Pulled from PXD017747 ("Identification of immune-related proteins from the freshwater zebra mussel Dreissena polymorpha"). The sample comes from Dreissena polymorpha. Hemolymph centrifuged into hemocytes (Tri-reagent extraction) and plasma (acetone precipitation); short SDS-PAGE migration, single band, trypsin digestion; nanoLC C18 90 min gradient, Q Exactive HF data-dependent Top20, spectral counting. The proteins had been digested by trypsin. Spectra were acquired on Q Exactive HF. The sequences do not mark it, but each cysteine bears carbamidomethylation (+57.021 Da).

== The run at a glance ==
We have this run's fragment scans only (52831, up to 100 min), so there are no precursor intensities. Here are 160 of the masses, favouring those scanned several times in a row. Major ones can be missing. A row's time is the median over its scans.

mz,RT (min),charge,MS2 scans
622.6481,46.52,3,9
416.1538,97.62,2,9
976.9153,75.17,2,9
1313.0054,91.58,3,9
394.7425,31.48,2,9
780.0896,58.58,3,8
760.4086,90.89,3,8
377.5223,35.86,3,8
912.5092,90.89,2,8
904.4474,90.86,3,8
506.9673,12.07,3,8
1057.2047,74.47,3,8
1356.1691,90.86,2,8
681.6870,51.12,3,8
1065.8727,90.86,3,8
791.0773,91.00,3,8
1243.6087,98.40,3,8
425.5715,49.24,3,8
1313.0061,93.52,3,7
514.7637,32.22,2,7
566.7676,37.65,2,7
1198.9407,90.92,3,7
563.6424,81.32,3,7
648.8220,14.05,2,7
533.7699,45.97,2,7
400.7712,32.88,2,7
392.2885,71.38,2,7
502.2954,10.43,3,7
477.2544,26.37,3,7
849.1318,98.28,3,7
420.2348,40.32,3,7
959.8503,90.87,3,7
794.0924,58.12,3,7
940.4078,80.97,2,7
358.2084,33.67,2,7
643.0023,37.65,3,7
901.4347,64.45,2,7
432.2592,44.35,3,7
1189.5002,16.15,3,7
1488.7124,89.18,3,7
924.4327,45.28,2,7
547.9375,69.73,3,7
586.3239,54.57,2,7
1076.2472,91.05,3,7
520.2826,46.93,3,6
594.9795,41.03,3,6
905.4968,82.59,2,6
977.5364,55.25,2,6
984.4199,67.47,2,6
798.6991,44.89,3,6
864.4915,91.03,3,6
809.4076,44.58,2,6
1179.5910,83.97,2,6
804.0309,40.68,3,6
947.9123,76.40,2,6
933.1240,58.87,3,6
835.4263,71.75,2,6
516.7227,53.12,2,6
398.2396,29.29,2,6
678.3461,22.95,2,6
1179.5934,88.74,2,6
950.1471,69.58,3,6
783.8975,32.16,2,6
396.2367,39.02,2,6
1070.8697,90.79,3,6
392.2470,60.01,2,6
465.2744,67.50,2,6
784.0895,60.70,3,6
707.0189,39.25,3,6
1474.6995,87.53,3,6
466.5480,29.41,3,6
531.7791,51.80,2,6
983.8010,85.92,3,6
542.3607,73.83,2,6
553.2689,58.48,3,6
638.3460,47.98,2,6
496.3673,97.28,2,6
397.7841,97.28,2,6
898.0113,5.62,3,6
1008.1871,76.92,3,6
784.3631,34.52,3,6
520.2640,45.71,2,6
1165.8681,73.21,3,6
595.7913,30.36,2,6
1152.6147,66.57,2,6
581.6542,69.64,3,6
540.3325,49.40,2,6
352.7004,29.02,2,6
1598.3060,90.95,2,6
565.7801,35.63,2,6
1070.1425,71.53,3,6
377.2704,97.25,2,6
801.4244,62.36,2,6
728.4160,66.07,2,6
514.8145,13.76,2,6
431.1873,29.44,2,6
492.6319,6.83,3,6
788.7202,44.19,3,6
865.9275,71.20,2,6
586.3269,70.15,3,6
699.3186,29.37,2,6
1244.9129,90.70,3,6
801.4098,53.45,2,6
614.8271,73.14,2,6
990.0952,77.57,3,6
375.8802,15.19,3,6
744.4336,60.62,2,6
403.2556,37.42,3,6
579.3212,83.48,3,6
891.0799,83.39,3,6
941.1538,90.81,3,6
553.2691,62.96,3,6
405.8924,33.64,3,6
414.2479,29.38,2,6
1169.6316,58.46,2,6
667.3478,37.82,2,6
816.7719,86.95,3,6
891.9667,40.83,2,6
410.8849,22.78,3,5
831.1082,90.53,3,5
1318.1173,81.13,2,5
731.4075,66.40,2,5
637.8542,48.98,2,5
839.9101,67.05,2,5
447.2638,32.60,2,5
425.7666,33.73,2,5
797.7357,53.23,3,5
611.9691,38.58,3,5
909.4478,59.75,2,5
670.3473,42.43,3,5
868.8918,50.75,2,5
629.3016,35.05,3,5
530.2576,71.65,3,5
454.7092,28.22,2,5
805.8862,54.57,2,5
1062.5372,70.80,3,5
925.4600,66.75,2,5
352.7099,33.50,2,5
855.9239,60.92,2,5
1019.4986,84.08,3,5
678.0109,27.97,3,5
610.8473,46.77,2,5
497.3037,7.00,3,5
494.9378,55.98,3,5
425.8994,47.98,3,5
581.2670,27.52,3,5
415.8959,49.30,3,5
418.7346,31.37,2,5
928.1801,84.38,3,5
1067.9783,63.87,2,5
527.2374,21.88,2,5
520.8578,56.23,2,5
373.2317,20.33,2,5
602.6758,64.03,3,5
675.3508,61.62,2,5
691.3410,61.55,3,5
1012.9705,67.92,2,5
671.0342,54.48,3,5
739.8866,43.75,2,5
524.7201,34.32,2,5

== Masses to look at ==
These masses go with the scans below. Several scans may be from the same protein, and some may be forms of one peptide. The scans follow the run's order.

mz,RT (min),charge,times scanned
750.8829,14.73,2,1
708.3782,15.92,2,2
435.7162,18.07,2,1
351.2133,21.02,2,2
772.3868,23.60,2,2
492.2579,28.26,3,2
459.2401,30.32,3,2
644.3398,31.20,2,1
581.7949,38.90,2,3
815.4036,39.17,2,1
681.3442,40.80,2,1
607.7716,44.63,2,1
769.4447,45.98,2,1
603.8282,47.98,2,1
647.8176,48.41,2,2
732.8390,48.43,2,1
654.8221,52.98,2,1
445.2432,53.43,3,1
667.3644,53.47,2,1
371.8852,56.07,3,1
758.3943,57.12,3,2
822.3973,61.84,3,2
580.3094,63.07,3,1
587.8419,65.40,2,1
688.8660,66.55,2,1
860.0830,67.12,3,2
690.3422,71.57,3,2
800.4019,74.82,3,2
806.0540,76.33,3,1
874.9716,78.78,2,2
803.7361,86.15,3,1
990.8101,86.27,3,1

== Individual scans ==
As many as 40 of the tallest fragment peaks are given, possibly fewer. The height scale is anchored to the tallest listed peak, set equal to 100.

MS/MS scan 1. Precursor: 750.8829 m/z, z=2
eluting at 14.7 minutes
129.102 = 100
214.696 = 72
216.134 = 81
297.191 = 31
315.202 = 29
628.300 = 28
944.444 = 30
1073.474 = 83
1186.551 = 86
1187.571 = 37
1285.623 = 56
Matched peaks:
628.300 → y5+
944.444 → y8+ +STQ
1073.474 → y9+ +E
1186.551 → y10+ +L
1285.623 → y11+ +V
216.134 → b2+ +SK
315.202 → b3+ +V
297.191 → b3-H2O+
Sequences that fit:
1. SKVLESTQGHQMR, good, 90%

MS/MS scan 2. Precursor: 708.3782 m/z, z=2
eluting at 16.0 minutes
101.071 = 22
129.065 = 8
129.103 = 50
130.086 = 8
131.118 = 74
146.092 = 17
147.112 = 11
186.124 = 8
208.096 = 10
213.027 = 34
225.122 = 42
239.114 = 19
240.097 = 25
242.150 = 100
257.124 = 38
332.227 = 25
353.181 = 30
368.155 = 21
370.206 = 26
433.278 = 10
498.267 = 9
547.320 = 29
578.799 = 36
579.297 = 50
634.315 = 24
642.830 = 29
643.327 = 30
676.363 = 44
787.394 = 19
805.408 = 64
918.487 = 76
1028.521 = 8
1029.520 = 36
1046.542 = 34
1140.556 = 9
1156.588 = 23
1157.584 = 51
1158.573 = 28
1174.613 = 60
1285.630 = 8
Matched peaks:
147.112 → y1+ +K
332.227 → y3+ +GK
433.278 → y4+ +T
547.320 → y5+ +N
676.363 → y6+ +E
805.408 → y7+ +E
918.487 → y8+ +L
1046.542 → y9+ +Q
1174.613 → y10+ +Q
242.150 → b2+ +IQ
370.206 → b3+ +Q
498.267 → b4+ +Q
129.103 → y1-H2O+
130.086 → y1-NH3+
787.394 → y7-H2O+
1028.521 → y9-H2O+
1029.520 → y9-NH3+
1156.588 → y10-H2O+
1157.584 → y10-NH3+
578.799 → y10-H2O++
579.297 → y10-NH3++
1285.630 → y11-NH3+
642.830 → y11-H2O++
643.327 → y11-NH3++
225.122 → b2-NH3+
353.181 → b3-NH3+
186.124 → GK internal
257.124 → QQ internal
101.071 → imm. Q
Sequences that fit:
1. IQQQLEENTGKK, firm, 99%

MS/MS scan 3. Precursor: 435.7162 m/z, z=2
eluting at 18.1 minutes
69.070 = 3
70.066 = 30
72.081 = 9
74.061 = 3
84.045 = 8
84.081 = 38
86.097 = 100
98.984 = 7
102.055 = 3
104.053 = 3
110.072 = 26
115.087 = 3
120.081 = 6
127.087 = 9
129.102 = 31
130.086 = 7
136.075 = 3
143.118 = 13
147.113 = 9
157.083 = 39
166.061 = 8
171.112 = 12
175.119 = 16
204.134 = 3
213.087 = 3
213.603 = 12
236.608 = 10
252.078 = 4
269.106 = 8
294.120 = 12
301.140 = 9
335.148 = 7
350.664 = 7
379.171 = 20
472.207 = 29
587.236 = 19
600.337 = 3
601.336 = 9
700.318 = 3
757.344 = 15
Matched peaks:
175.119 → y1+ +R
335.148 → y2+ +C
472.207 → y3+ +H
587.236 → y4+ +D
294.120 → y4++
700.318 → y5+ +L
350.664 → y5++
757.344 → y6+ +G
379.171 → y6++
171.112 → b2+ +IG
143.118 → a2+
86.097 → imm. L/I
110.072 → imm. H
Sequences that fit:
1. IGLDHCR, firm, 99%

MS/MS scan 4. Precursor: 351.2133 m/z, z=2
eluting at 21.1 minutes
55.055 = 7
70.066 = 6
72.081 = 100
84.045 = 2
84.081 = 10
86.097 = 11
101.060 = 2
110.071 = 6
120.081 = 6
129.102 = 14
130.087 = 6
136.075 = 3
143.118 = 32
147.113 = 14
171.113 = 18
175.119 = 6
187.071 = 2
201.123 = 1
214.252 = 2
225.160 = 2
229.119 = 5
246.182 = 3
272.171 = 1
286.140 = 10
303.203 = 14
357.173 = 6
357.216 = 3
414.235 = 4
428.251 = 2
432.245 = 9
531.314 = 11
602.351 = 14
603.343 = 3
Matched peaks:
147.113 → y1+ +K
246.182 → y2+ +V
303.203 → y3+ +G
432.245 → y4+ +E
531.314 → y5+ +V
602.351 → y6+ +A
171.113 → b2+ +VA
129.102 → y1-H2O+
130.087 → y1-NH3+
414.235 → y4-H2O+
143.118 → a2+
187.071 → EG internal
201.123 → VE-CO internal
229.119 → VE internal
286.140 → VEG internal
72.081 → imm. V
84.045 → imm. E-H2O
84.081 → imm. K-NH3
Sequences that fit:
1. VAVEGVK, firm, 99%

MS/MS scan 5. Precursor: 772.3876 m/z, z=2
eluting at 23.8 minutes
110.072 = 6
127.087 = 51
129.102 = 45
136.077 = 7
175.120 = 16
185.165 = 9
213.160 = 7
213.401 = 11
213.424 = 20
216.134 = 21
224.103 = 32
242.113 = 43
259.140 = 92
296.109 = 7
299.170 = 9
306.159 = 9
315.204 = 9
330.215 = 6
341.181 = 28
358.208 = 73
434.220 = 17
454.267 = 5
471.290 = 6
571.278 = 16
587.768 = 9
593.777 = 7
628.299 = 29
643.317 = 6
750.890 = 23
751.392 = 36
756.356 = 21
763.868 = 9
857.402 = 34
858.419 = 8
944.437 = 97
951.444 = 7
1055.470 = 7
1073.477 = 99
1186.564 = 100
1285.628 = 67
Relative to scan 1, the neutral mass is about 43.01 Da heavier. The peaks in common include that scan's y5+, y8+, y9+, y10+ and y11+. Moved by the same mass: that scan's b2+ to 259.140, b3+ to 358.208.
Matched peaks:
175.120 → y1+ +R
306.159 → y2+ +M
434.220 → y3+ +Q
571.278 → y4+ +H
628.299 → y5+ +G
756.356 → y6+ +Q
857.402 → y7+ +T
944.437 → y8+ +S
1073.477 → y9+ +E
1186.564 → y10+ +L
593.777 → y10++
1285.628 → y11+ +V
643.317 → y11++
259.140 → b2+ +SK[+43.0058]
358.208 → b3+ +V
471.290 → b4+ +L
1055.470 → y9-H2O+
242.113 → b2-NH3+
341.181 → b3-NH3+
454.267 → b4-NH3+
330.215 → a3+
763.868 → precursor-NH3++
185.165 → VL-CO internal
213.160 → VL internal
110.072 → imm. H
Sequences that fit:
1. SK[+43.0058]VLESTQGHQMR, good, 85%
2. [+43.0058]-SKVLESTQGHQMR, speculative, 5%
The fragments leave the site open.

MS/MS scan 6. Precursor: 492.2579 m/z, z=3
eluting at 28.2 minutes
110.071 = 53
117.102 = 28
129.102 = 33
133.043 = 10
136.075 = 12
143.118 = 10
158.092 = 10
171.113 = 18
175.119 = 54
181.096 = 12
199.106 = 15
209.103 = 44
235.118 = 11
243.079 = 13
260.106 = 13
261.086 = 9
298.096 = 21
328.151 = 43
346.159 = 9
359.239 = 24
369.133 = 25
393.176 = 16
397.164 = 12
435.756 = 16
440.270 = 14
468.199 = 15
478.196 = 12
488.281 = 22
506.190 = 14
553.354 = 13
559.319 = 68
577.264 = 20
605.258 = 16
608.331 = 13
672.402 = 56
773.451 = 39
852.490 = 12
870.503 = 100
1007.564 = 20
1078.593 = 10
Matched peaks:
175.119 → y1+ +R
359.239 → y3+ +AL
488.281 → y4+ +E
559.319 → y5+ +A
672.402 → y6+ +I
773.451 → y7+ +T
870.503 → y8+ +P
435.756 → y8++
1007.564 → y9+ +H
1078.593 → y10+ +A
608.331 → y11++ +H
260.106 → b2+ +VC
397.164 → b3+ +H
468.199 → b4+ +A
605.258 → b5+ +H
158.092 → y1-NH3+
852.490 → y8-H2O+
393.176 → b7-H2O++
577.264 → a5+
171.113 → PT-CO internal
181.096 → PT-H2O internal
199.106 → PT internal
209.103 → HA internal
235.118 → HP internal
298.096 → CH internal
346.159 → HAH internal
369.133 → CHA internal
506.190 → CHAH internal
110.071 → imm. H
133.043 → imm. C(cam)
Sequences that fit:
1. VCHAHPTIAEALR, firm, 99%

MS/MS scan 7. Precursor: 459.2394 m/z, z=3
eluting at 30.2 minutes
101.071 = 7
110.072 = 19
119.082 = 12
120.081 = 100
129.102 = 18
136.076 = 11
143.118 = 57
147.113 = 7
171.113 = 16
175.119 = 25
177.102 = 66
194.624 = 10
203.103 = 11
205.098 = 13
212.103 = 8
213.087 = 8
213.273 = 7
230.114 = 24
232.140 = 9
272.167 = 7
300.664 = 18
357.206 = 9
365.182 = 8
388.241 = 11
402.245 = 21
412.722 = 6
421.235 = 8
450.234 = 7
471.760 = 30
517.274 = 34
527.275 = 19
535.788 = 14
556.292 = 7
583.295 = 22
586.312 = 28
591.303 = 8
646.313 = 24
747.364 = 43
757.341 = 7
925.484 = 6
Matched peaks:
175.119 → y1+ +R
232.140 → y2+ +G
388.241 → y3+ +R
194.624 → y3++
300.664 → y5++ +PD
357.206 → y6++ +L
421.235 → y7++ +Q
471.760 → y8++ +T
535.788 → y9++ +Q
586.312 → y10++ +T
205.098 → b2+ +GF
583.295 → y5-NH3+
412.722 → y7-NH3++
925.484 → y8-NH3+
527.275 → y9-NH3++
177.102 → a2+
212.103 → TQ-H2O internal
213.087 → PD internal
230.114 → TQ internal
101.071 → imm. Q
120.081 → imm. F
Sequences that fit:
1. GFTQTQLPDRGR, firm, 99%

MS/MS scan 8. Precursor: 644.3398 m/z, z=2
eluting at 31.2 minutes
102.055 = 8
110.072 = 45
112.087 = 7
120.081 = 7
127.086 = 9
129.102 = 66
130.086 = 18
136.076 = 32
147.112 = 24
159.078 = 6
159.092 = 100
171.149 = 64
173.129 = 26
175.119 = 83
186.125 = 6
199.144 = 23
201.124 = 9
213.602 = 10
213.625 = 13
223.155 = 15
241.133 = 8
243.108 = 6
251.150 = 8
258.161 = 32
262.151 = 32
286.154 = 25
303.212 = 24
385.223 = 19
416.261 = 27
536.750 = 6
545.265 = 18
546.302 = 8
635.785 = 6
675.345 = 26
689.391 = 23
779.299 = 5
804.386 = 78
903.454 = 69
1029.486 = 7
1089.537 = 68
Matched peaks:
175.119 → y1+ +R
303.212 → y2+ +K
546.302 → y4+ +NE
675.345 → y5+ +E
804.386 → y6+ +E
903.454 → y7+ +V
1089.537 → y8+ +W
545.265 → y8++
199.144 → b2+ +VV
385.223 → b3+ +W
536.750 → y8-NH3++
171.149 → a2+
258.161 → VW-CO internal
286.154 → VW internal
102.055 → imm. E
112.087 → imm. R-NH3
159.092 → imm. W
Sequences that fit:
1. VVWVEENEKR, firm, 99%

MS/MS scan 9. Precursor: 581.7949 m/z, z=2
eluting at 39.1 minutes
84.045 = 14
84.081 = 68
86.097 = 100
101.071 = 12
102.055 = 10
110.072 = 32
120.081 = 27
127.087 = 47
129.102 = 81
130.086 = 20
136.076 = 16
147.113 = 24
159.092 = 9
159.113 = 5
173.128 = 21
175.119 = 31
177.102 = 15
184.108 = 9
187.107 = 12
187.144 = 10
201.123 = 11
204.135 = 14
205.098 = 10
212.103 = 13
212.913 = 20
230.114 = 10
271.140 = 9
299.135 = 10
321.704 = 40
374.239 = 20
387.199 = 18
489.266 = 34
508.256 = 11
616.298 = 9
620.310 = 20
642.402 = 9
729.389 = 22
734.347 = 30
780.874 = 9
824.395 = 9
Matched peaks:
175.119 → y1+ +R
387.199 → y3+ +PD
729.389 → y6+ +TQL
205.098 → b2+ +GF
177.102 → a2+
84.045 → imm. Q-NH3
86.097 → imm. L/I
101.071 → imm. Q
120.081 → imm. F
Sequences that fit:
1. GFTQTQLPDR, good, 90%

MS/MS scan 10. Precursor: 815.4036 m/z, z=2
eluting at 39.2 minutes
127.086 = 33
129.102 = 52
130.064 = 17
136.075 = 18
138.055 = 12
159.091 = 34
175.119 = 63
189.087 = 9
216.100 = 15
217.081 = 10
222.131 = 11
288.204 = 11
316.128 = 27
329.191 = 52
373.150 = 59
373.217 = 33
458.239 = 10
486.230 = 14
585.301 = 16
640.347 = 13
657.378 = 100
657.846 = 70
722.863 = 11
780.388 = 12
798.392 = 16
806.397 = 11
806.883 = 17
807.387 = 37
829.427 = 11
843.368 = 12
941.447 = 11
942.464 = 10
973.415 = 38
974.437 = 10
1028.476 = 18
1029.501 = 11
Matched peaks:
175.119 → y1+ +R
373.217 → y3+ +PT
657.378 → y5+ +QR
829.427 → y7+ +GD
657.846 → y12++
316.128 → b2+ +WE
373.150 → b3+ +G
486.230 → b4+ +L
585.301 → b5+ +V
973.415 → b9+
640.347 → y5-NH3+
941.447 → y8-NH3+
1028.476 → y9-NH3+
458.239 → a4+
806.397 → precursor-H2O++
806.883 → precursor-NH3++
189.087 → SE-CO internal
217.081 → SE internal
159.091 → imm. W
Sequences that fit:
1. WEGLVSEGDQRPTR, firm, 99%

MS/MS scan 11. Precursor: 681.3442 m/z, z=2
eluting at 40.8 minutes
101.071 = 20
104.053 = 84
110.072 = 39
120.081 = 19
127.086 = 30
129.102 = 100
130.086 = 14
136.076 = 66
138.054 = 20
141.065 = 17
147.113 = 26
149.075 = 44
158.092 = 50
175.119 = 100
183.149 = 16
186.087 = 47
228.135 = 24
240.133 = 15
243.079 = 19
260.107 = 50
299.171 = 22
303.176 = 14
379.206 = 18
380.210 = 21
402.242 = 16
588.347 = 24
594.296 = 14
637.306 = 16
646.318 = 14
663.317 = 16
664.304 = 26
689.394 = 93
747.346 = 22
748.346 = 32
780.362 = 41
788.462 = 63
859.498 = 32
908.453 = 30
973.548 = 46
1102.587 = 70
Matched peaks:
175.119 → y1+ +R
303.176 → y2+ +Q
402.242 → y3+ +V
588.347 → y5+ +SV
689.394 → y6+ +T
788.462 → y7+ +V
859.498 → y8+ +A
973.548 → y9+ +N
1102.587 → y10+ +E
260.107 → b2+ +MQ
158.092 → y1-NH3+
243.079 → b2-NH3+
186.087 → NA internal
228.135 → VQ internal
101.071 → imm. Q
104.053 → imm. M
Sequences that fit:
1. MQENAVTSVVQR, firm, 99%

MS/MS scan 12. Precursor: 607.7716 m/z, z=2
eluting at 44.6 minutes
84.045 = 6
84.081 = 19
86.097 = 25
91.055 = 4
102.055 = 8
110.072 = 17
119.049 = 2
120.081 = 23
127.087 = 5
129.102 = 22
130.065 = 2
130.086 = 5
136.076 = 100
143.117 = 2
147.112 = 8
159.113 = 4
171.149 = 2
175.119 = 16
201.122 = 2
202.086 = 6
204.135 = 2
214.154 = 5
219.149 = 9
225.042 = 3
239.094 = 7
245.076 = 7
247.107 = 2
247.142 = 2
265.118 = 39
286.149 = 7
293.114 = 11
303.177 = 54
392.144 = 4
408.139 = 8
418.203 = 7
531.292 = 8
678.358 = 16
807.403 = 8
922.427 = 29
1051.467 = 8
Matched peaks:
175.119 → y1+ +R
303.177 → y2+ +Q
418.203 → y3+ +D
531.292 → y4+ +I
678.358 → y5+ +F
807.403 → y6+ +E
922.427 → y7+ +D
1051.467 → y8+ +E
293.114 → b2+ +YE
408.139 → b3+ +D
286.149 → y2-NH3+
265.118 → a2+
245.076 → ED internal
392.144 → DEF internal
84.045 → imm. E-H2O
86.097 → imm. L/I
102.055 → imm. E
120.081 → imm. F
136.076 → imm. Y
Sequences that fit:
1. YEDEFIDQR, firm, 99%

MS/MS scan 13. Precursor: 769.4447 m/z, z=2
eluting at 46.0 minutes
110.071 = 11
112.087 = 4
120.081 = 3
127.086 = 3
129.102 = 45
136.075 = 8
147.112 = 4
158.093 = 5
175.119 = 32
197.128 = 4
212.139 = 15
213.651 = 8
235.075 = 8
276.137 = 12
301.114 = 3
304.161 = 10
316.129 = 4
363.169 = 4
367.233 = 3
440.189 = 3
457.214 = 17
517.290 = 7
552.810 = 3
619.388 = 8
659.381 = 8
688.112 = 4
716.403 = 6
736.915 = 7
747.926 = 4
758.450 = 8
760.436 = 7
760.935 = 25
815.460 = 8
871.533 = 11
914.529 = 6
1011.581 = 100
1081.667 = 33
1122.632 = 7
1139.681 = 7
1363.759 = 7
Matched peaks:
175.119 → y1+ +R
659.381 → y7+
758.450 → y8+ +V
871.533 → y9+ +L
1081.667 → y11+ +PI
619.388 → y12++ +R
301.114 → b3+ +NGE
457.214 → b4+ +R
1122.632 → b11+
1363.759 → b14+ +VAA
158.093 → y1-NH3+
440.189 → b4-NH3+
517.290 → b10-H2O++
552.810 → b11-H2O++
760.436 → precursor-H2O++
760.935 → precursor-NH3++
112.087 → imm. R-NH3
Sequences that fit:
1. NGERPILVATAVAAR, firm, 99%

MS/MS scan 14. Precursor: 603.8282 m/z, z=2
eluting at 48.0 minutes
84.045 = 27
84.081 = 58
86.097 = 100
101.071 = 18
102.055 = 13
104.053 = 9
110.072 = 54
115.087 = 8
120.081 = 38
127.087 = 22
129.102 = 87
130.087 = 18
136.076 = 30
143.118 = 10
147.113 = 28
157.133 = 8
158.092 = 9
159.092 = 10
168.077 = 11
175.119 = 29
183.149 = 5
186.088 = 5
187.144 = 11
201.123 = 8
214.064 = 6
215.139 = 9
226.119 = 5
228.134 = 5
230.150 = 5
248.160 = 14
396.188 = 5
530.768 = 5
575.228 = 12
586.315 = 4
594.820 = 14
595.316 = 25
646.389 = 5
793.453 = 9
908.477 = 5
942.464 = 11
Matched peaks:
147.113 → y1+ +K
248.160 → y2+ +T
646.389 → y5+ +RLE
793.453 → y6+ +F
908.477 → y7+ +D
186.088 → b2+ +QG
530.768 → b9++
129.102 → y1-H2O+
130.087 → y1-NH3+
230.150 → y2-H2O+
168.077 → b2-H2O+
396.188 → b4-H2O+
942.464 → b8-NH3+
101.071 → a1+
158.092 → a2+
594.820 → precursor-H2O++
595.316 → precursor-NH3++
84.045 → imm. E-H2O
84.081 → imm. K-NH3
86.097 → imm. L/I
102.055 → imm. E
120.081 → imm. F
Sequences that fit:
1. QGLDFRLETK, firm, 99%

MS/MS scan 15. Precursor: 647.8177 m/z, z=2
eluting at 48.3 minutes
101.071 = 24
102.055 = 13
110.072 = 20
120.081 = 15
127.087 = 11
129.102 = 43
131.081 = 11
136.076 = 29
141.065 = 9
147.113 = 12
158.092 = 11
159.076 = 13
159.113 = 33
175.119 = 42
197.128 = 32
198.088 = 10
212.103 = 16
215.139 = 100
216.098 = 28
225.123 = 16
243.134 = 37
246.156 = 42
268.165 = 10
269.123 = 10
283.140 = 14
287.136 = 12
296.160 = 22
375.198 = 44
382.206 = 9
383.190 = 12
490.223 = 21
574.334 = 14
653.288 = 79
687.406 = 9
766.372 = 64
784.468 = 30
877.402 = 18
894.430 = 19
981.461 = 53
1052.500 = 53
Matched peaks:
175.119 → y1+ +R
246.156 → y2+ +A
375.198 → y3+ +E
490.223 → y4+ +D
653.288 → y5+ +Y
766.372 → y6+ +I
894.430 → y7+ +Q
981.461 → y8+ +S
1052.500 → y9+ +A
243.134 → b2+ +EL
158.092 → y1-NH3+
877.402 → y7-NH3+
225.123 → b2-H2O+
296.160 → b3-H2O+
383.190 → b4-H2O+
102.055 → a1+
215.139 → a2+
131.081 → AS-CO internal
141.065 → AS-H2O internal
159.076 → AS internal
198.088 → SQ-H2O internal
216.098 → SQ internal
269.123 → ASQ-H2O internal
287.136 → ASQ internal
101.071 → imm. Q
136.076 → imm. Y
Sequences that fit:
1. ELASQIYDEAR, firm, 99%

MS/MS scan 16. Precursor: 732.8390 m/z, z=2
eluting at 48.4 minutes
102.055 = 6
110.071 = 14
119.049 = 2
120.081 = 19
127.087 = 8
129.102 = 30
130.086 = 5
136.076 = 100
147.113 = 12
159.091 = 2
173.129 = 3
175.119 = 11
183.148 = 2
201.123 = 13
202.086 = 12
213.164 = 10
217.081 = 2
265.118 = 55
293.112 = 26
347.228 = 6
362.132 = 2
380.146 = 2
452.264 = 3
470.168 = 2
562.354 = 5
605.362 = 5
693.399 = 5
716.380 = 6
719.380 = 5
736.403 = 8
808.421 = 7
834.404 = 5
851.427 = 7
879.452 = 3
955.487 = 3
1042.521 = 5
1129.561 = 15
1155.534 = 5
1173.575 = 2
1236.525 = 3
Matched peaks:
147.113 → y1+ +K
347.228 → y3+ +TV
605.362 → y5+ +SK[+43.0058]
736.403 → y6+ +M
851.427 → y7+ +D
293.112 → b2+ +YE
380.146 → b3+ +S
129.102 → y1-H2O+
130.086 → y1-NH3+
719.380 → y6-NH3+
834.404 → y7-NH3+
1155.534 → y10-NH3+
362.132 → b3-H2O+
265.118 → a2+
173.129 → TV-CO internal
201.123 → TV internal
217.081 → ES internal
102.055 → imm. E
120.081 → imm. F
136.076 → imm. Y
Sequences that fit:
1. YESSFDMSK[+43.0058]TVK, fair, 70%
2. [+43.0058]-YESSFDMSKTVK, speculative, 10%
3. none of these, speculative, 20%
The fragments leave the site open.

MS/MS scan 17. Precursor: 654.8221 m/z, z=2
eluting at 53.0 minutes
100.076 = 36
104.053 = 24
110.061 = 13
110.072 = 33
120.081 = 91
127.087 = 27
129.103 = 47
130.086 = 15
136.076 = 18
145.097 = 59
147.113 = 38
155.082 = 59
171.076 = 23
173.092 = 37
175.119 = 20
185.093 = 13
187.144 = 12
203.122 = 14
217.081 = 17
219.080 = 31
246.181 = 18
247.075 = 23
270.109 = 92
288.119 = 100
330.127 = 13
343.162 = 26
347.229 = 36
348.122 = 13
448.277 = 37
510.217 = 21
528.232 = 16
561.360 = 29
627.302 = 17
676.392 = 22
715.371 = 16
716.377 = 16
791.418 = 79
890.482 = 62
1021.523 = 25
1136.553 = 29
Matched peaks:
147.113 → y1+ +K
246.181 → y2+ +V
347.229 → y3+ +T
448.277 → y4+ +T
561.360 → y5+ +I
676.392 → y6+ +D
791.418 → y7+ +D
890.482 → y8+ +V
1021.523 → y9+ +M
1136.553 → y10+ +D
173.092 → b2+ +AT
288.119 → b3+ +D
129.103 → y1-H2O+
130.086 → y1-NH3+
155.082 → b2-H2O+
270.109 → b3-H2O+
145.097 → a2+
217.081 → TD internal
219.080 → DM-CO internal
247.075 → DM internal
330.127 → VDD internal
348.122 → TDM internal
104.053 → imm. M
Sequences that fit:
1. ATDMVDDITTVK, firm, 99%

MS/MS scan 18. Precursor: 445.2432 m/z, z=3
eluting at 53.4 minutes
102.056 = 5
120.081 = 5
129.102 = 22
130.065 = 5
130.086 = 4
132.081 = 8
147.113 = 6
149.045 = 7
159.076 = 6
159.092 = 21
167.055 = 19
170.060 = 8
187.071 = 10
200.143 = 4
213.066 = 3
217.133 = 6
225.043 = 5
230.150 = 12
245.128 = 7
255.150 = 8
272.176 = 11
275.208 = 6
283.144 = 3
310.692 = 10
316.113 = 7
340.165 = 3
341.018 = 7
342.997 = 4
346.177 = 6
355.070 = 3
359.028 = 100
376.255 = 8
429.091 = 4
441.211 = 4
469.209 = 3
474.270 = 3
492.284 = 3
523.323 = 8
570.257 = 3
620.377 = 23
Matched peaks:
147.113 → y1+ +K
275.208 → y2+ +K
376.255 → y3+ +T
523.323 → y4+ +F
620.377 → y5+ +P
310.692 → y5++
129.102 → y1-H2O+
130.086 → y1-NH3+
272.176 → a2+
316.113 → GEE internal
346.177 → PFT internal
474.270 → PFTK internal
102.056 → imm. E
120.081 → imm. F
159.092 → imm. W
Sequences that fit:
1. WLGEEVPFTKK, firm, 99%

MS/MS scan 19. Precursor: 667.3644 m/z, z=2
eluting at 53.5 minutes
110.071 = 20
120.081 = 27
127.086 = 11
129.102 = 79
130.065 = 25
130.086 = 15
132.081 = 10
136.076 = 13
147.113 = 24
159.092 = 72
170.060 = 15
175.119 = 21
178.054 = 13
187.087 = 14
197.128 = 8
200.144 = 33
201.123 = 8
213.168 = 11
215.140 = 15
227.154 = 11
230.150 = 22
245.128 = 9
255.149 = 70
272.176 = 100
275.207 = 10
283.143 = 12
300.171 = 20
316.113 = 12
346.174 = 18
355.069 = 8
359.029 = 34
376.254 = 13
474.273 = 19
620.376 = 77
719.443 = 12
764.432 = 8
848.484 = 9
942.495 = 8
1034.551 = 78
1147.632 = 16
The same neutral mass as scan 18, in a different charge state and at about the same time. Recurring here: scan 18's y1+, y2+, y3+ and y5+.
Matched peaks:
147.113 → y1+ +K
275.207 → y2+ +K
376.254 → y3+ +T
620.376 → y5+ +PF
719.443 → y6+ +V
848.484 → y7+ +E
1034.551 → y9+ +GE
1147.632 → y10+ +L
300.171 → b2+ +WL
129.102 → y1-H2O+
130.086 → y1-NH3+
272.176 → a2+
197.128 → VP internal
230.150 → TK internal
245.128 → PF internal
316.113 → GEE internal
346.174 → PFT internal
474.273 → PFTK internal
120.081 → imm. F
159.092 → imm. W
Sequences that fit:
1. WLGEEVPFTKK, firm, 99%

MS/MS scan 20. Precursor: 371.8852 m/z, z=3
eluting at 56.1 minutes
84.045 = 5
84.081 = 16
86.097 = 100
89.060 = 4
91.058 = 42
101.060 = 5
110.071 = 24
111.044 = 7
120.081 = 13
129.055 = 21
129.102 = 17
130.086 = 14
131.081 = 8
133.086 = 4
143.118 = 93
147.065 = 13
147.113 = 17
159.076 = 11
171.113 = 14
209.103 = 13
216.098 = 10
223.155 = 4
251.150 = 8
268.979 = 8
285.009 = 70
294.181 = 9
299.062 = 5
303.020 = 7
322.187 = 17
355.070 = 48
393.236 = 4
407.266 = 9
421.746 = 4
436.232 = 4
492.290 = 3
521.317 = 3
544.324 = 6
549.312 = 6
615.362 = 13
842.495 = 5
Matched peaks:
147.113 → y1+ +K
294.181 → y2+ +F
407.266 → y3+ +L
544.324 → y4+ +H
615.362 → y5+ +A
393.236 → y7++ +GI
842.495 → y8+ +G
421.746 → y8++
171.113 → b2+ +GL
129.102 → y1-H2O+
130.086 → y1-NH3+
143.118 → a2+
131.081 → TG-CO internal
159.076 → TG internal
209.103 → AH internal
216.098 → TGG internal
223.155 → HL-CO internal
251.150 → HL internal
322.187 → IAH internal
84.081 → imm. K-NH3
86.097 → imm. L/I
110.071 → imm. H
120.081 → imm. F
Sequences that fit:
1. GLTGGIAHLFK, firm, 99%

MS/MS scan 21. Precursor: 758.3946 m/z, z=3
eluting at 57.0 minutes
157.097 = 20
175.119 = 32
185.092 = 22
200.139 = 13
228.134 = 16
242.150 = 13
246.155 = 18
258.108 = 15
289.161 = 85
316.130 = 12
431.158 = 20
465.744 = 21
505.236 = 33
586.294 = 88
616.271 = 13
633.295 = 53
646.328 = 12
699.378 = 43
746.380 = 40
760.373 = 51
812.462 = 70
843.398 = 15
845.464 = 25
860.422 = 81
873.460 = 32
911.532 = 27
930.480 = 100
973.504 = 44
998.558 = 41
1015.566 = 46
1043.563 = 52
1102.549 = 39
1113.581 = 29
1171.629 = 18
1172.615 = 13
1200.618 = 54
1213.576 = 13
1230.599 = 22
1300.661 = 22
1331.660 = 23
Matched peaks:
175.119 → y1+ +R
289.161 → y2+ +N
505.236 → y4+ +TD
633.295 → y5+ +Q
746.380 → y6+ +I
860.422 → y7+ +N
973.504 → y8+ +L
1102.549 → y9+ +E
1230.599 → y10+ +Q
646.328 → b5+
760.373 → b6+ +N
873.460 → b7+ +L
930.480 → b8+ +G
465.744 → b8++
1043.563 → b9+ +L
1171.629 → b10+ +Q
1300.661 → b11+ +E
616.271 → y5-NH3+
843.398 → y7-NH3+
1213.576 → y10-NH3+
845.464 → a7+
1015.566 → a9+
200.139 → NL-CO internal
228.134 → NL internal
242.150 → LQ internal
258.108 → QE internal
Sequences that fit:
1. RPYTQNLGLQELNIQTDNR, firm, 99%

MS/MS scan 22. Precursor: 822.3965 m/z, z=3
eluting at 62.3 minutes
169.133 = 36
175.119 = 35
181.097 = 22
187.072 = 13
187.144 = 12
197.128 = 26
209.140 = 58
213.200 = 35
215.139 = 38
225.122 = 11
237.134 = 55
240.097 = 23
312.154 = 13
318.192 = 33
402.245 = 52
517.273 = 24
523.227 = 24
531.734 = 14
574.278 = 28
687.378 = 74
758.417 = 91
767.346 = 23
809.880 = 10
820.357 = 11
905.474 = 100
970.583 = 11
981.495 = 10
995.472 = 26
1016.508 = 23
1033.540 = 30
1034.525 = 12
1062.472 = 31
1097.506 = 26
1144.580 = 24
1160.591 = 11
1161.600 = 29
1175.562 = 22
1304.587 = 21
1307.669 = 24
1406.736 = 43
Matched peaks:
175.119 → y1+ +R
402.245 → y3+ +IN
517.273 → y4+ +D
687.378 → y6+ +GL
758.417 → y7+ +A
905.474 → y8+ +F
1033.540 → y9+ +Q
1161.600 → y10+ +Q
197.128 → b2+ +PV
312.154 → b3+ +D
820.357 → b7+
1062.472 → b10+ +GQG
531.734 → b10++
1304.587 → b12+ +LE
1016.508 → y9-NH3+
1144.580 → y10-NH3+
523.227 → b10-NH3++
169.133 → a2+
Sequences that fit:
1. PVDQHQN[+0.9840]GQGLEQQFAGLDINR, good, 90%

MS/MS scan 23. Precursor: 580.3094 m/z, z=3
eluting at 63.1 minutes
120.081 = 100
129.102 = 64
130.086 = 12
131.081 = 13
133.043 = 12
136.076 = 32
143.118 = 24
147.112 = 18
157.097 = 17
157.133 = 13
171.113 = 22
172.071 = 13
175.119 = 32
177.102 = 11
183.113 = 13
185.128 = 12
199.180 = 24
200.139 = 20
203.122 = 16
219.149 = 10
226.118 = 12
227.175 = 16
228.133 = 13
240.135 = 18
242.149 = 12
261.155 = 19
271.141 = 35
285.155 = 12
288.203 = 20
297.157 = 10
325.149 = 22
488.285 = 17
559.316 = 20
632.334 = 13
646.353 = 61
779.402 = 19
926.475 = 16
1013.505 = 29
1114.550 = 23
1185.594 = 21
Matched peaks:
147.112 → y1+ +K
261.155 → y2+ +N
131.081 → y2++
632.334 → y5+ +NEK
779.402 → y6+ +F
926.475 → y7+ +F
1013.505 → y8+ +S
1114.550 → y9+ +T
1185.594 → y10+ +A
157.097 → b2+ +VG
271.141 → b3+ +N
130.086 → y1-NH3+
129.102 → a2+
143.118 → LG-CO internal
157.133 → LA-CO internal
171.113 → LG internal
172.071 → GN internal
185.128 → LA internal
200.139 → NL-CO internal
228.133 → NL internal
242.149 → GLA internal
285.155 → GNL internal
120.081 → imm. F
Sequences that fit:
1. VGNLGLATSFFNEKNK, firm, 99%

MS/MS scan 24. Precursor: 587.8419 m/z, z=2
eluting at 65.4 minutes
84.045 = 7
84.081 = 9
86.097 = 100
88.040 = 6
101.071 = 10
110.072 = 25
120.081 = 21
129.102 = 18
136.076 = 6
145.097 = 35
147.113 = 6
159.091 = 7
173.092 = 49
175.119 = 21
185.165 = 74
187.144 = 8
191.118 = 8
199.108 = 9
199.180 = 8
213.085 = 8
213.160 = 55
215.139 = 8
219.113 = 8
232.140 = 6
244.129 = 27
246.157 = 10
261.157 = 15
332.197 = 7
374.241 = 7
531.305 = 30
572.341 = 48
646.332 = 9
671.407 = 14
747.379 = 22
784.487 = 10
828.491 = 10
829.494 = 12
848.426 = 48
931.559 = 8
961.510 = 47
Matched peaks:
147.113 → y1+ +K
261.157 → y2+ +N
374.241 → y3+ +L
572.341 → y5+ +PT
671.407 → y6+ +V
784.487 → y7+ +L
931.559 → y8+ +F
173.092 → b2+ +TA
244.129 → b3+ +A
129.102 → y1-H2O+
145.097 → a2+
185.165 → LV-CO internal
187.144 → TL-CO internal
191.118 → AF-CO internal
199.108 → PT internal
213.160 → LV internal
215.139 → TL internal
219.113 → AF internal
332.197 → AFL internal
84.081 → imm. K-NH3
86.097 → imm. L/I
120.081 → imm. F
Sequences that fit:
1. TAAFLVPTLNK, good, 90%

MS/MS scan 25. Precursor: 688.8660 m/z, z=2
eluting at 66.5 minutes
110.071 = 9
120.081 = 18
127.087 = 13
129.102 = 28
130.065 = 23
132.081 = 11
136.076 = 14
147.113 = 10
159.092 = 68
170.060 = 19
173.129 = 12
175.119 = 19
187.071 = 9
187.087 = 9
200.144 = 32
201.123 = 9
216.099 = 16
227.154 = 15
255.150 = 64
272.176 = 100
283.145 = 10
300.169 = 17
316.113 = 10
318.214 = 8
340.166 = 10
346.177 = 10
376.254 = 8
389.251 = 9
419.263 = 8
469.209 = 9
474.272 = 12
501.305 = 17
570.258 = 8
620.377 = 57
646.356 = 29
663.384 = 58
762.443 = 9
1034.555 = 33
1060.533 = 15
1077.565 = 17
Against scan 19, this peptide measures about 43.00 Da heavier. Shared peaks include that scan's b2+ and y1+. Shifted by that mass: scan 19's y2+ to 318.214, y3+ to 419.263, y5+ to 663.384, y6+ to 762.443, y9+ to 1077.565.
Matched peaks:
147.113 → y1+ +K
318.214 → y2+ +K[+43.0058]
419.263 → y3+ +T
663.384 → y5+ +PF
762.443 → y6+ +V
1077.565 → y9+ +GEE
300.169 → b2+ +WL
129.102 → y1-H2O+
646.356 → y5-NH3+
1060.533 → y9-NH3+
272.176 → a2+
187.071 → GE internal
316.113 → GEE internal
346.177 → PFT internal
120.081 → imm. F
159.092 → imm. W
Sequences that fit:
1. WLGEEVPFTK[+43.0058]K, good, 90%

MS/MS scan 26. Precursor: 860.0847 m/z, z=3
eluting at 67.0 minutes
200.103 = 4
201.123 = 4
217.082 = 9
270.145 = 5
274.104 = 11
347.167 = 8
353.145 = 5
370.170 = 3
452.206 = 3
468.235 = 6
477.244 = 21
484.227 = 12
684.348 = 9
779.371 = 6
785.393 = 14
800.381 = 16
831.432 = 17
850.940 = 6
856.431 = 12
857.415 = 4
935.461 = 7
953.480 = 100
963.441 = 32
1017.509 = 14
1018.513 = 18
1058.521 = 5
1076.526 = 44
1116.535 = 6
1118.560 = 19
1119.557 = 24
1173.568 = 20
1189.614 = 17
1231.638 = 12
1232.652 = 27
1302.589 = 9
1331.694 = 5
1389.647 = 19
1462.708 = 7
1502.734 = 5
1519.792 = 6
Matched peaks:
347.167 → y3+ +GDR
484.227 → y4+ +H
684.348 → y6+ +SI
785.393 → y7+ +T
856.431 → y8+ +A
953.480 → y9+ +P
477.244 → y9++
1116.535 → y10+ +Y
1173.568 → y11+ +G
1389.647 → y13+ +SE
1502.734 → y14+ +I
800.381 → b8+
963.441 → b9+ +Y
1076.526 → b10+ +L
1189.614 → b11+ +I
1462.708 → b14+ +SEG
935.461 → y9-H2O+
468.235 → y9-H2O++
270.145 → b6-NH3++
1058.521 → b10-H2O+
201.123 → IS internal
217.082 → SE internal
274.104 → SEG internal
Sequences that fit:
1. KGADALEDYLISEGYPATSIHGDR, firm, 99%

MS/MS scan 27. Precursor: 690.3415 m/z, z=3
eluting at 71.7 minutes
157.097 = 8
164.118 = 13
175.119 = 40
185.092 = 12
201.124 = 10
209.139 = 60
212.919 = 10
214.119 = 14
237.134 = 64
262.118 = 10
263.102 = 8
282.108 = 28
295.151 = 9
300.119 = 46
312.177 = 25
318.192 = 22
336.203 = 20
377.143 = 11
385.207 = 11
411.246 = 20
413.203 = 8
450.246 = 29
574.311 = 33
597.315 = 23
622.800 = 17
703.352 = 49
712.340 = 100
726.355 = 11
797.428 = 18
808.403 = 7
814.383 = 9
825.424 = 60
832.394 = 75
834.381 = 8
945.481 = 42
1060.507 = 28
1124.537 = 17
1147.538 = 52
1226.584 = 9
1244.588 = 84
Matched peaks:
175.119 → y1+ +R
312.177 → y2+ +H
411.246 → y3+ +V
574.311 → y4+ +Y
703.352 → y5+ +E
832.394 → y6+ +E
945.481 → y7+ +I
1060.507 → y8+ +D
1147.538 → y9+ +S
1244.588 → y10+ +P
622.800 → y10++
237.134 → b2+ +HV
336.203 → b3+ +V
450.246 → b4+ +N
597.315 → b5+ +F
712.340 → b6+ +D
825.424 → b7+ +L
1124.537 → b10+ +PSD
295.151 → y2-NH3+
814.383 → y6-H2O+
1226.584 → y10-H2O+
318.192 → b3-H2O+
808.403 → b7-NH3+
209.139 → a2+
797.428 → a7+
157.097 → PS-CO internal
185.092 → PS internal
214.119 → VN internal
262.118 → NF internal
263.102 → FD internal
282.108 → PSD-H2O internal
300.119 → PSD internal
377.143 → NFD internal
413.203 → DLPS internal
Sequences that fit:
1. HVVNFDLPSDIEEYVHR, firm, 99%

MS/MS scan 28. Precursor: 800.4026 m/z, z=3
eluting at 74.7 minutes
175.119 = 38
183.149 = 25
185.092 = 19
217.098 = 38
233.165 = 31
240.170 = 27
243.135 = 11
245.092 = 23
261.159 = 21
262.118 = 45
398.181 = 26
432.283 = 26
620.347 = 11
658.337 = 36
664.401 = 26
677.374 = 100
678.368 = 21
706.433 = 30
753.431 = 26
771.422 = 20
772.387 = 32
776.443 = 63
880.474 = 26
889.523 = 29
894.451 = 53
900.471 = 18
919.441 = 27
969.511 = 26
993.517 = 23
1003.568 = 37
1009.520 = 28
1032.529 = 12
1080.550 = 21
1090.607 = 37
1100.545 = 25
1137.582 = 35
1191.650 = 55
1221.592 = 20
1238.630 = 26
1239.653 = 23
Matched peaks:
664.401 → y5+
894.451 → y7+ +DD
993.517 → y8+ +V
1080.550 → y9+ +S
1137.582 → y10+ +G
1238.630 → y11+ +T
262.118 → b2+ +FN
772.387 → b6+
919.441 → b7+ +F
1032.529 → b8+ +I
1221.592 → y11-NH3+
245.092 → b2-NH3+
398.181 → PYH internal
658.337 → PYHLF internal
771.422 → PYHLFI internal
Sequences that fit:
1. FNPYHLFIETGSVDDFKIEK, firm, 99%

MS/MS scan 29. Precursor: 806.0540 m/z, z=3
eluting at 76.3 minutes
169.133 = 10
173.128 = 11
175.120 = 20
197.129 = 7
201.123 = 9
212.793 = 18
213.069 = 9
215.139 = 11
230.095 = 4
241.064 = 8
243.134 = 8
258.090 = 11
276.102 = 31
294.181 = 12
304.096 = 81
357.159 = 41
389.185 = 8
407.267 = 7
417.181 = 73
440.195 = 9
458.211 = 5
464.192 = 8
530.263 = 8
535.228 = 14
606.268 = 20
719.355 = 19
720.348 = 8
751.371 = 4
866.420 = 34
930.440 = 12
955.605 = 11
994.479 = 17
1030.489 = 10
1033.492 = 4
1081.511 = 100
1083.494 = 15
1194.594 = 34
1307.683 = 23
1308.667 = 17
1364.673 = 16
Matched peaks:
294.181 → y2+ +FK
407.267 → y3+ +L
1364.673 → y11+
751.371 → y12++ +H
930.440 → y16++
1030.489 → y18++ +TV
258.090 → b2+ +CP
357.159 → b3+ +V
458.211 → b4+ +T
440.195 → b4-H2O+
230.095 → a2+
Sequences that fit:
1. CPVTVSGDVHGQFHDLMELFK, good, 90%

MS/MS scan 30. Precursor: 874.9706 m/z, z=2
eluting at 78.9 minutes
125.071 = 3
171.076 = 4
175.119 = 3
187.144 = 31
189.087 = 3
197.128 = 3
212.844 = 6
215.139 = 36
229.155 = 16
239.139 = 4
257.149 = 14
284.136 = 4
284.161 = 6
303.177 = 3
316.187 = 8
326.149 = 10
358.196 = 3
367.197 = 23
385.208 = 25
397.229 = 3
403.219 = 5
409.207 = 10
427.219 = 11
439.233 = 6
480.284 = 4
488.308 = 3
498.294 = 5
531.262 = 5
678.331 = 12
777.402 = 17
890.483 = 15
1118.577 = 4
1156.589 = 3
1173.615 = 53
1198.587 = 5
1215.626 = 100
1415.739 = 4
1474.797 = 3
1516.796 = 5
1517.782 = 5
Matched peaks: -
Sequences that fit: unknown

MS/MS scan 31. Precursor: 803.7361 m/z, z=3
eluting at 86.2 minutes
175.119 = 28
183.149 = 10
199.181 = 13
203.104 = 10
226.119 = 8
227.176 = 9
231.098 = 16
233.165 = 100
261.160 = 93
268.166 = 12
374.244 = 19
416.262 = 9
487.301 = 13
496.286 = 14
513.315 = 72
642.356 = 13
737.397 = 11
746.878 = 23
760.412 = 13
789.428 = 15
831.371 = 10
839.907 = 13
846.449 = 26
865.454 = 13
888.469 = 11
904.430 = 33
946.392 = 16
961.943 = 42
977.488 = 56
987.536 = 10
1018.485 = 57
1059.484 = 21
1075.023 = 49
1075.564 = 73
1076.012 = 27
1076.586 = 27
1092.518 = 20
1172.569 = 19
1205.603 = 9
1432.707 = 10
Matched peaks:
175.119 → y1+ +R
416.262 → y3+ +QI
513.315 → y4+ +P
642.356 → y5+ +E
789.428 → y6+ +F
846.449 → y7+ +G
977.488 → y8+ +M
1092.518 → y9+ +D
1205.603 → y10+ +L
746.878 → y12++ +RM
839.907 → y14++ +AD
904.430 → y15++ +E
961.943 → y16++ +D
1018.485 → y17++ +L
1075.023 → y18++ +I
261.160 → b2+ +FL
374.244 → b3+ +I
1432.707 → b12+
496.286 → y4-NH3+
233.165 → a2+
199.181 → LI-CO internal
226.119 → PQ internal
227.176 → LI internal
Sequences that fit:
1. FLILDEADRMLDMGFEPQIR, firm, 99%

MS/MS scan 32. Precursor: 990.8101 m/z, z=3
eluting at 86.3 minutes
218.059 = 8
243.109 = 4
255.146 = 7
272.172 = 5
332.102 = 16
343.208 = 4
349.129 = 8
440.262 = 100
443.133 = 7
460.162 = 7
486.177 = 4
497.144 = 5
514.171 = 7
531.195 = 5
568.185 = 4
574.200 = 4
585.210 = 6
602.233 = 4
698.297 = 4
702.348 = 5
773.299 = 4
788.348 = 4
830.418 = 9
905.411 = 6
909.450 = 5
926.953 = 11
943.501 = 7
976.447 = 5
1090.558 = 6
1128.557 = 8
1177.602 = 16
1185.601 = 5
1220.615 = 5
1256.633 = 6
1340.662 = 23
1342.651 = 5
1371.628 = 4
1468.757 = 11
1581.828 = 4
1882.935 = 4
Matched peaks:
272.172 → y2+ +PR
343.208 → y3+ +A
440.262 → y4+ +P
830.418 → y7+ +QFD
943.501 → y8+ +L
1090.558 → y9+ +F
1177.602 → y10+ +S
1340.662 → y11+ +Y
1468.757 → y12+ +K
1581.828 → y13+ +L
1882.935 → y16+ +DDA
1128.557 → y19++ +MEL
1220.615 → y21++ +AI
218.059 → b2+ +CG
332.102 → b3+ +N
460.162 → b4+ +Q
531.195 → b5+ +A
602.233 → b6+ +A
255.146 → y2-NH3+
443.133 → b4-NH3+
514.171 → b5-NH3+
585.210 → b6-NH3+
698.297 → b7-NH3+
243.109 → NQ internal
Sequences that fit:
1. CGNQAAIMELDDALKYSFLQFDPAPR, firm, 99%

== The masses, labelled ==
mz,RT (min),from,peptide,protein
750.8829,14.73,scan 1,SKVLESTQGHQMR,Coactosin-like protein (A0A9D4J1C8)
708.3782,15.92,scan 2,IQQQLEENTGKK,Coactosin-like protein (A0A9D4J1C8)
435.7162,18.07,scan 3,IGLDHCR,RNA helicase (A0A9D4JDD9)
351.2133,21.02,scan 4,VAVEGVK,Dihydrolipoyl dehydrogenase (A0A9D4GJK4)
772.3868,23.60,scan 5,SK[+43.0058]VLESTQGHQMR (site uncertain),Coactosin-like protein (A0A9D4J1C8)
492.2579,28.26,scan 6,VCHAHPTIAEALR,Dihydrolipoyl dehydrogenase (A0A9D4GJK4)
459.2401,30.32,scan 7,GFTQTQLPDRGR,Coactosin-like protein (A0A9D4J1C8)
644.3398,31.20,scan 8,VVWVEENEKR,RNA helicase (A0A9D4JDD9)
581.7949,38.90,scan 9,GFTQTQLPDR,Coactosin-like protein (A0A9D4J1C8)
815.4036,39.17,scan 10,WEGLVSEGDQRPTR,RNA helicase (A0A9D4JDD9)
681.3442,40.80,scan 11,MQENAVTSVVQR,Sorting nexin (A0A9D4RZ85)
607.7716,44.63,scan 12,YEDEFIDQR,Sorting nexin (A0A9D4RZ85)
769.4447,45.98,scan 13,NGERPILVATAVAAR,RNA helicase (A0A9D4JDD9)
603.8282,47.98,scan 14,QGLDFRLETK,Dihydrolipoyl dehydrogenase (A0A9D4GJK4)
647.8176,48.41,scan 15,ELASQIYDEAR,RNA helicase (A0A9D4JDD9)
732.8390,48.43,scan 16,YESSFDMSK[+43.0058]TVK (site uncertain),Coactosin-like protein (A0A9D4J1C8)
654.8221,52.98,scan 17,ATDMVDDITTVK,Coactosin-like protein (A0A9D4J1C8)
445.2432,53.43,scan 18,WLGEEVPFTKK,Coactosin-like protein (A0A9D4J1C8)
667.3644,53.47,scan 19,WLGEEVPFTKK,Coactosin-like protein (A0A9D4J1C8)
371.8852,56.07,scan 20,GLTGGIAHLFK,Dihydrolipoyl dehydrogenase (A0A9D4GJK4)
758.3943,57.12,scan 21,RPYTQNLGLQELNIQTDNR,Dihydrolipoyl dehydrogenase (A0A9D4GJK4)
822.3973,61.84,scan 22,PVDQHQN[+0.9840]GQGLEQQFAGLDINR,RNA helicase (A0A9D4JDD9)
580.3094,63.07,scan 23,VGNLGLATSFFNEKNK,RNA helicase (A0A9D4JDD9)
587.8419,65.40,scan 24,TAAFLVPTLNK,RNA helicase (A0A9D4JDD9)
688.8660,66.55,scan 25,WLGEEVPFTK[+43.0058]K,Coactosin-like protein (A0A9D4J1C8)
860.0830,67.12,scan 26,KGADALEDYLISEGYPATSIHGDR,RNA helicase (A0A9D4JDD9)
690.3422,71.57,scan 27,HVVNFDLPSDIEEYVHR,RNA helicase (A0A9D4JDD9)
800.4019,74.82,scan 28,FNPYHLFIETGSVDDFKIEK,Coactosin-like protein (A0A9D4J1C8)
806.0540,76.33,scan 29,CPVTVSGDVHGQFHDLMELFK,Serine/threonine-protein phosphatase (A0A9D4LR63)
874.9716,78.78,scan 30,unlabelled,-
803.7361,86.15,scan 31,FLILDEADRMLDMGFEPQIR,RNA helicase (A0A9D4JDD9)
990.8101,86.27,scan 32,CGNQAAIMELDDALKYSFLQFDPAPR,Serine/threonine-protein phosphatase (A0A9D4LR63)

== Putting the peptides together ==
- Scans 1, 2, 5, 7, 9, 16, 17, 18, 19, 25 and 28: 8 peptides of Coactosin-like protein (DPMN_149713, A0A9D4J1C8). These scans cover residues 70-81, 87-97, 111-167 and 247-258 of its 323 residues.
- Scans 3, 8, 10, 13, 15, 22, 23, 24, 26, 27 and 31: 11 peptides of RNA helicase (DPMN_135998, A0A9D4JDD9). These scans cover residues 2-23, 203-216, 344-354, 391-401, 450-476, 533-542, 578-601, 615-629, 638-654 and 661-676 of its 784 residues.
- Scans 4, 6, 14, 20 and 21: 5 peptides of Dihydrolipoyl dehydrogenase (DPMN_117738, A0A9D4GJK4). These scans cover residues 131-141, 266-275, 288-294, 313-331 and 480-492 of its 506 residues.
- Scans 11 and 12: 2 peptides of Sorting nexin (DPMN_010433, A0A9D4RZ85). These scans cover residues 298-306 and 508-519 of its 574 residues.
- Scans 29 and 32: 2 peptides of Serine/threonine-protein phosphatase (DPMN_025473, A0A9D4LR63). These scans cover residues 51-71 and 270-295 of its 310 residues.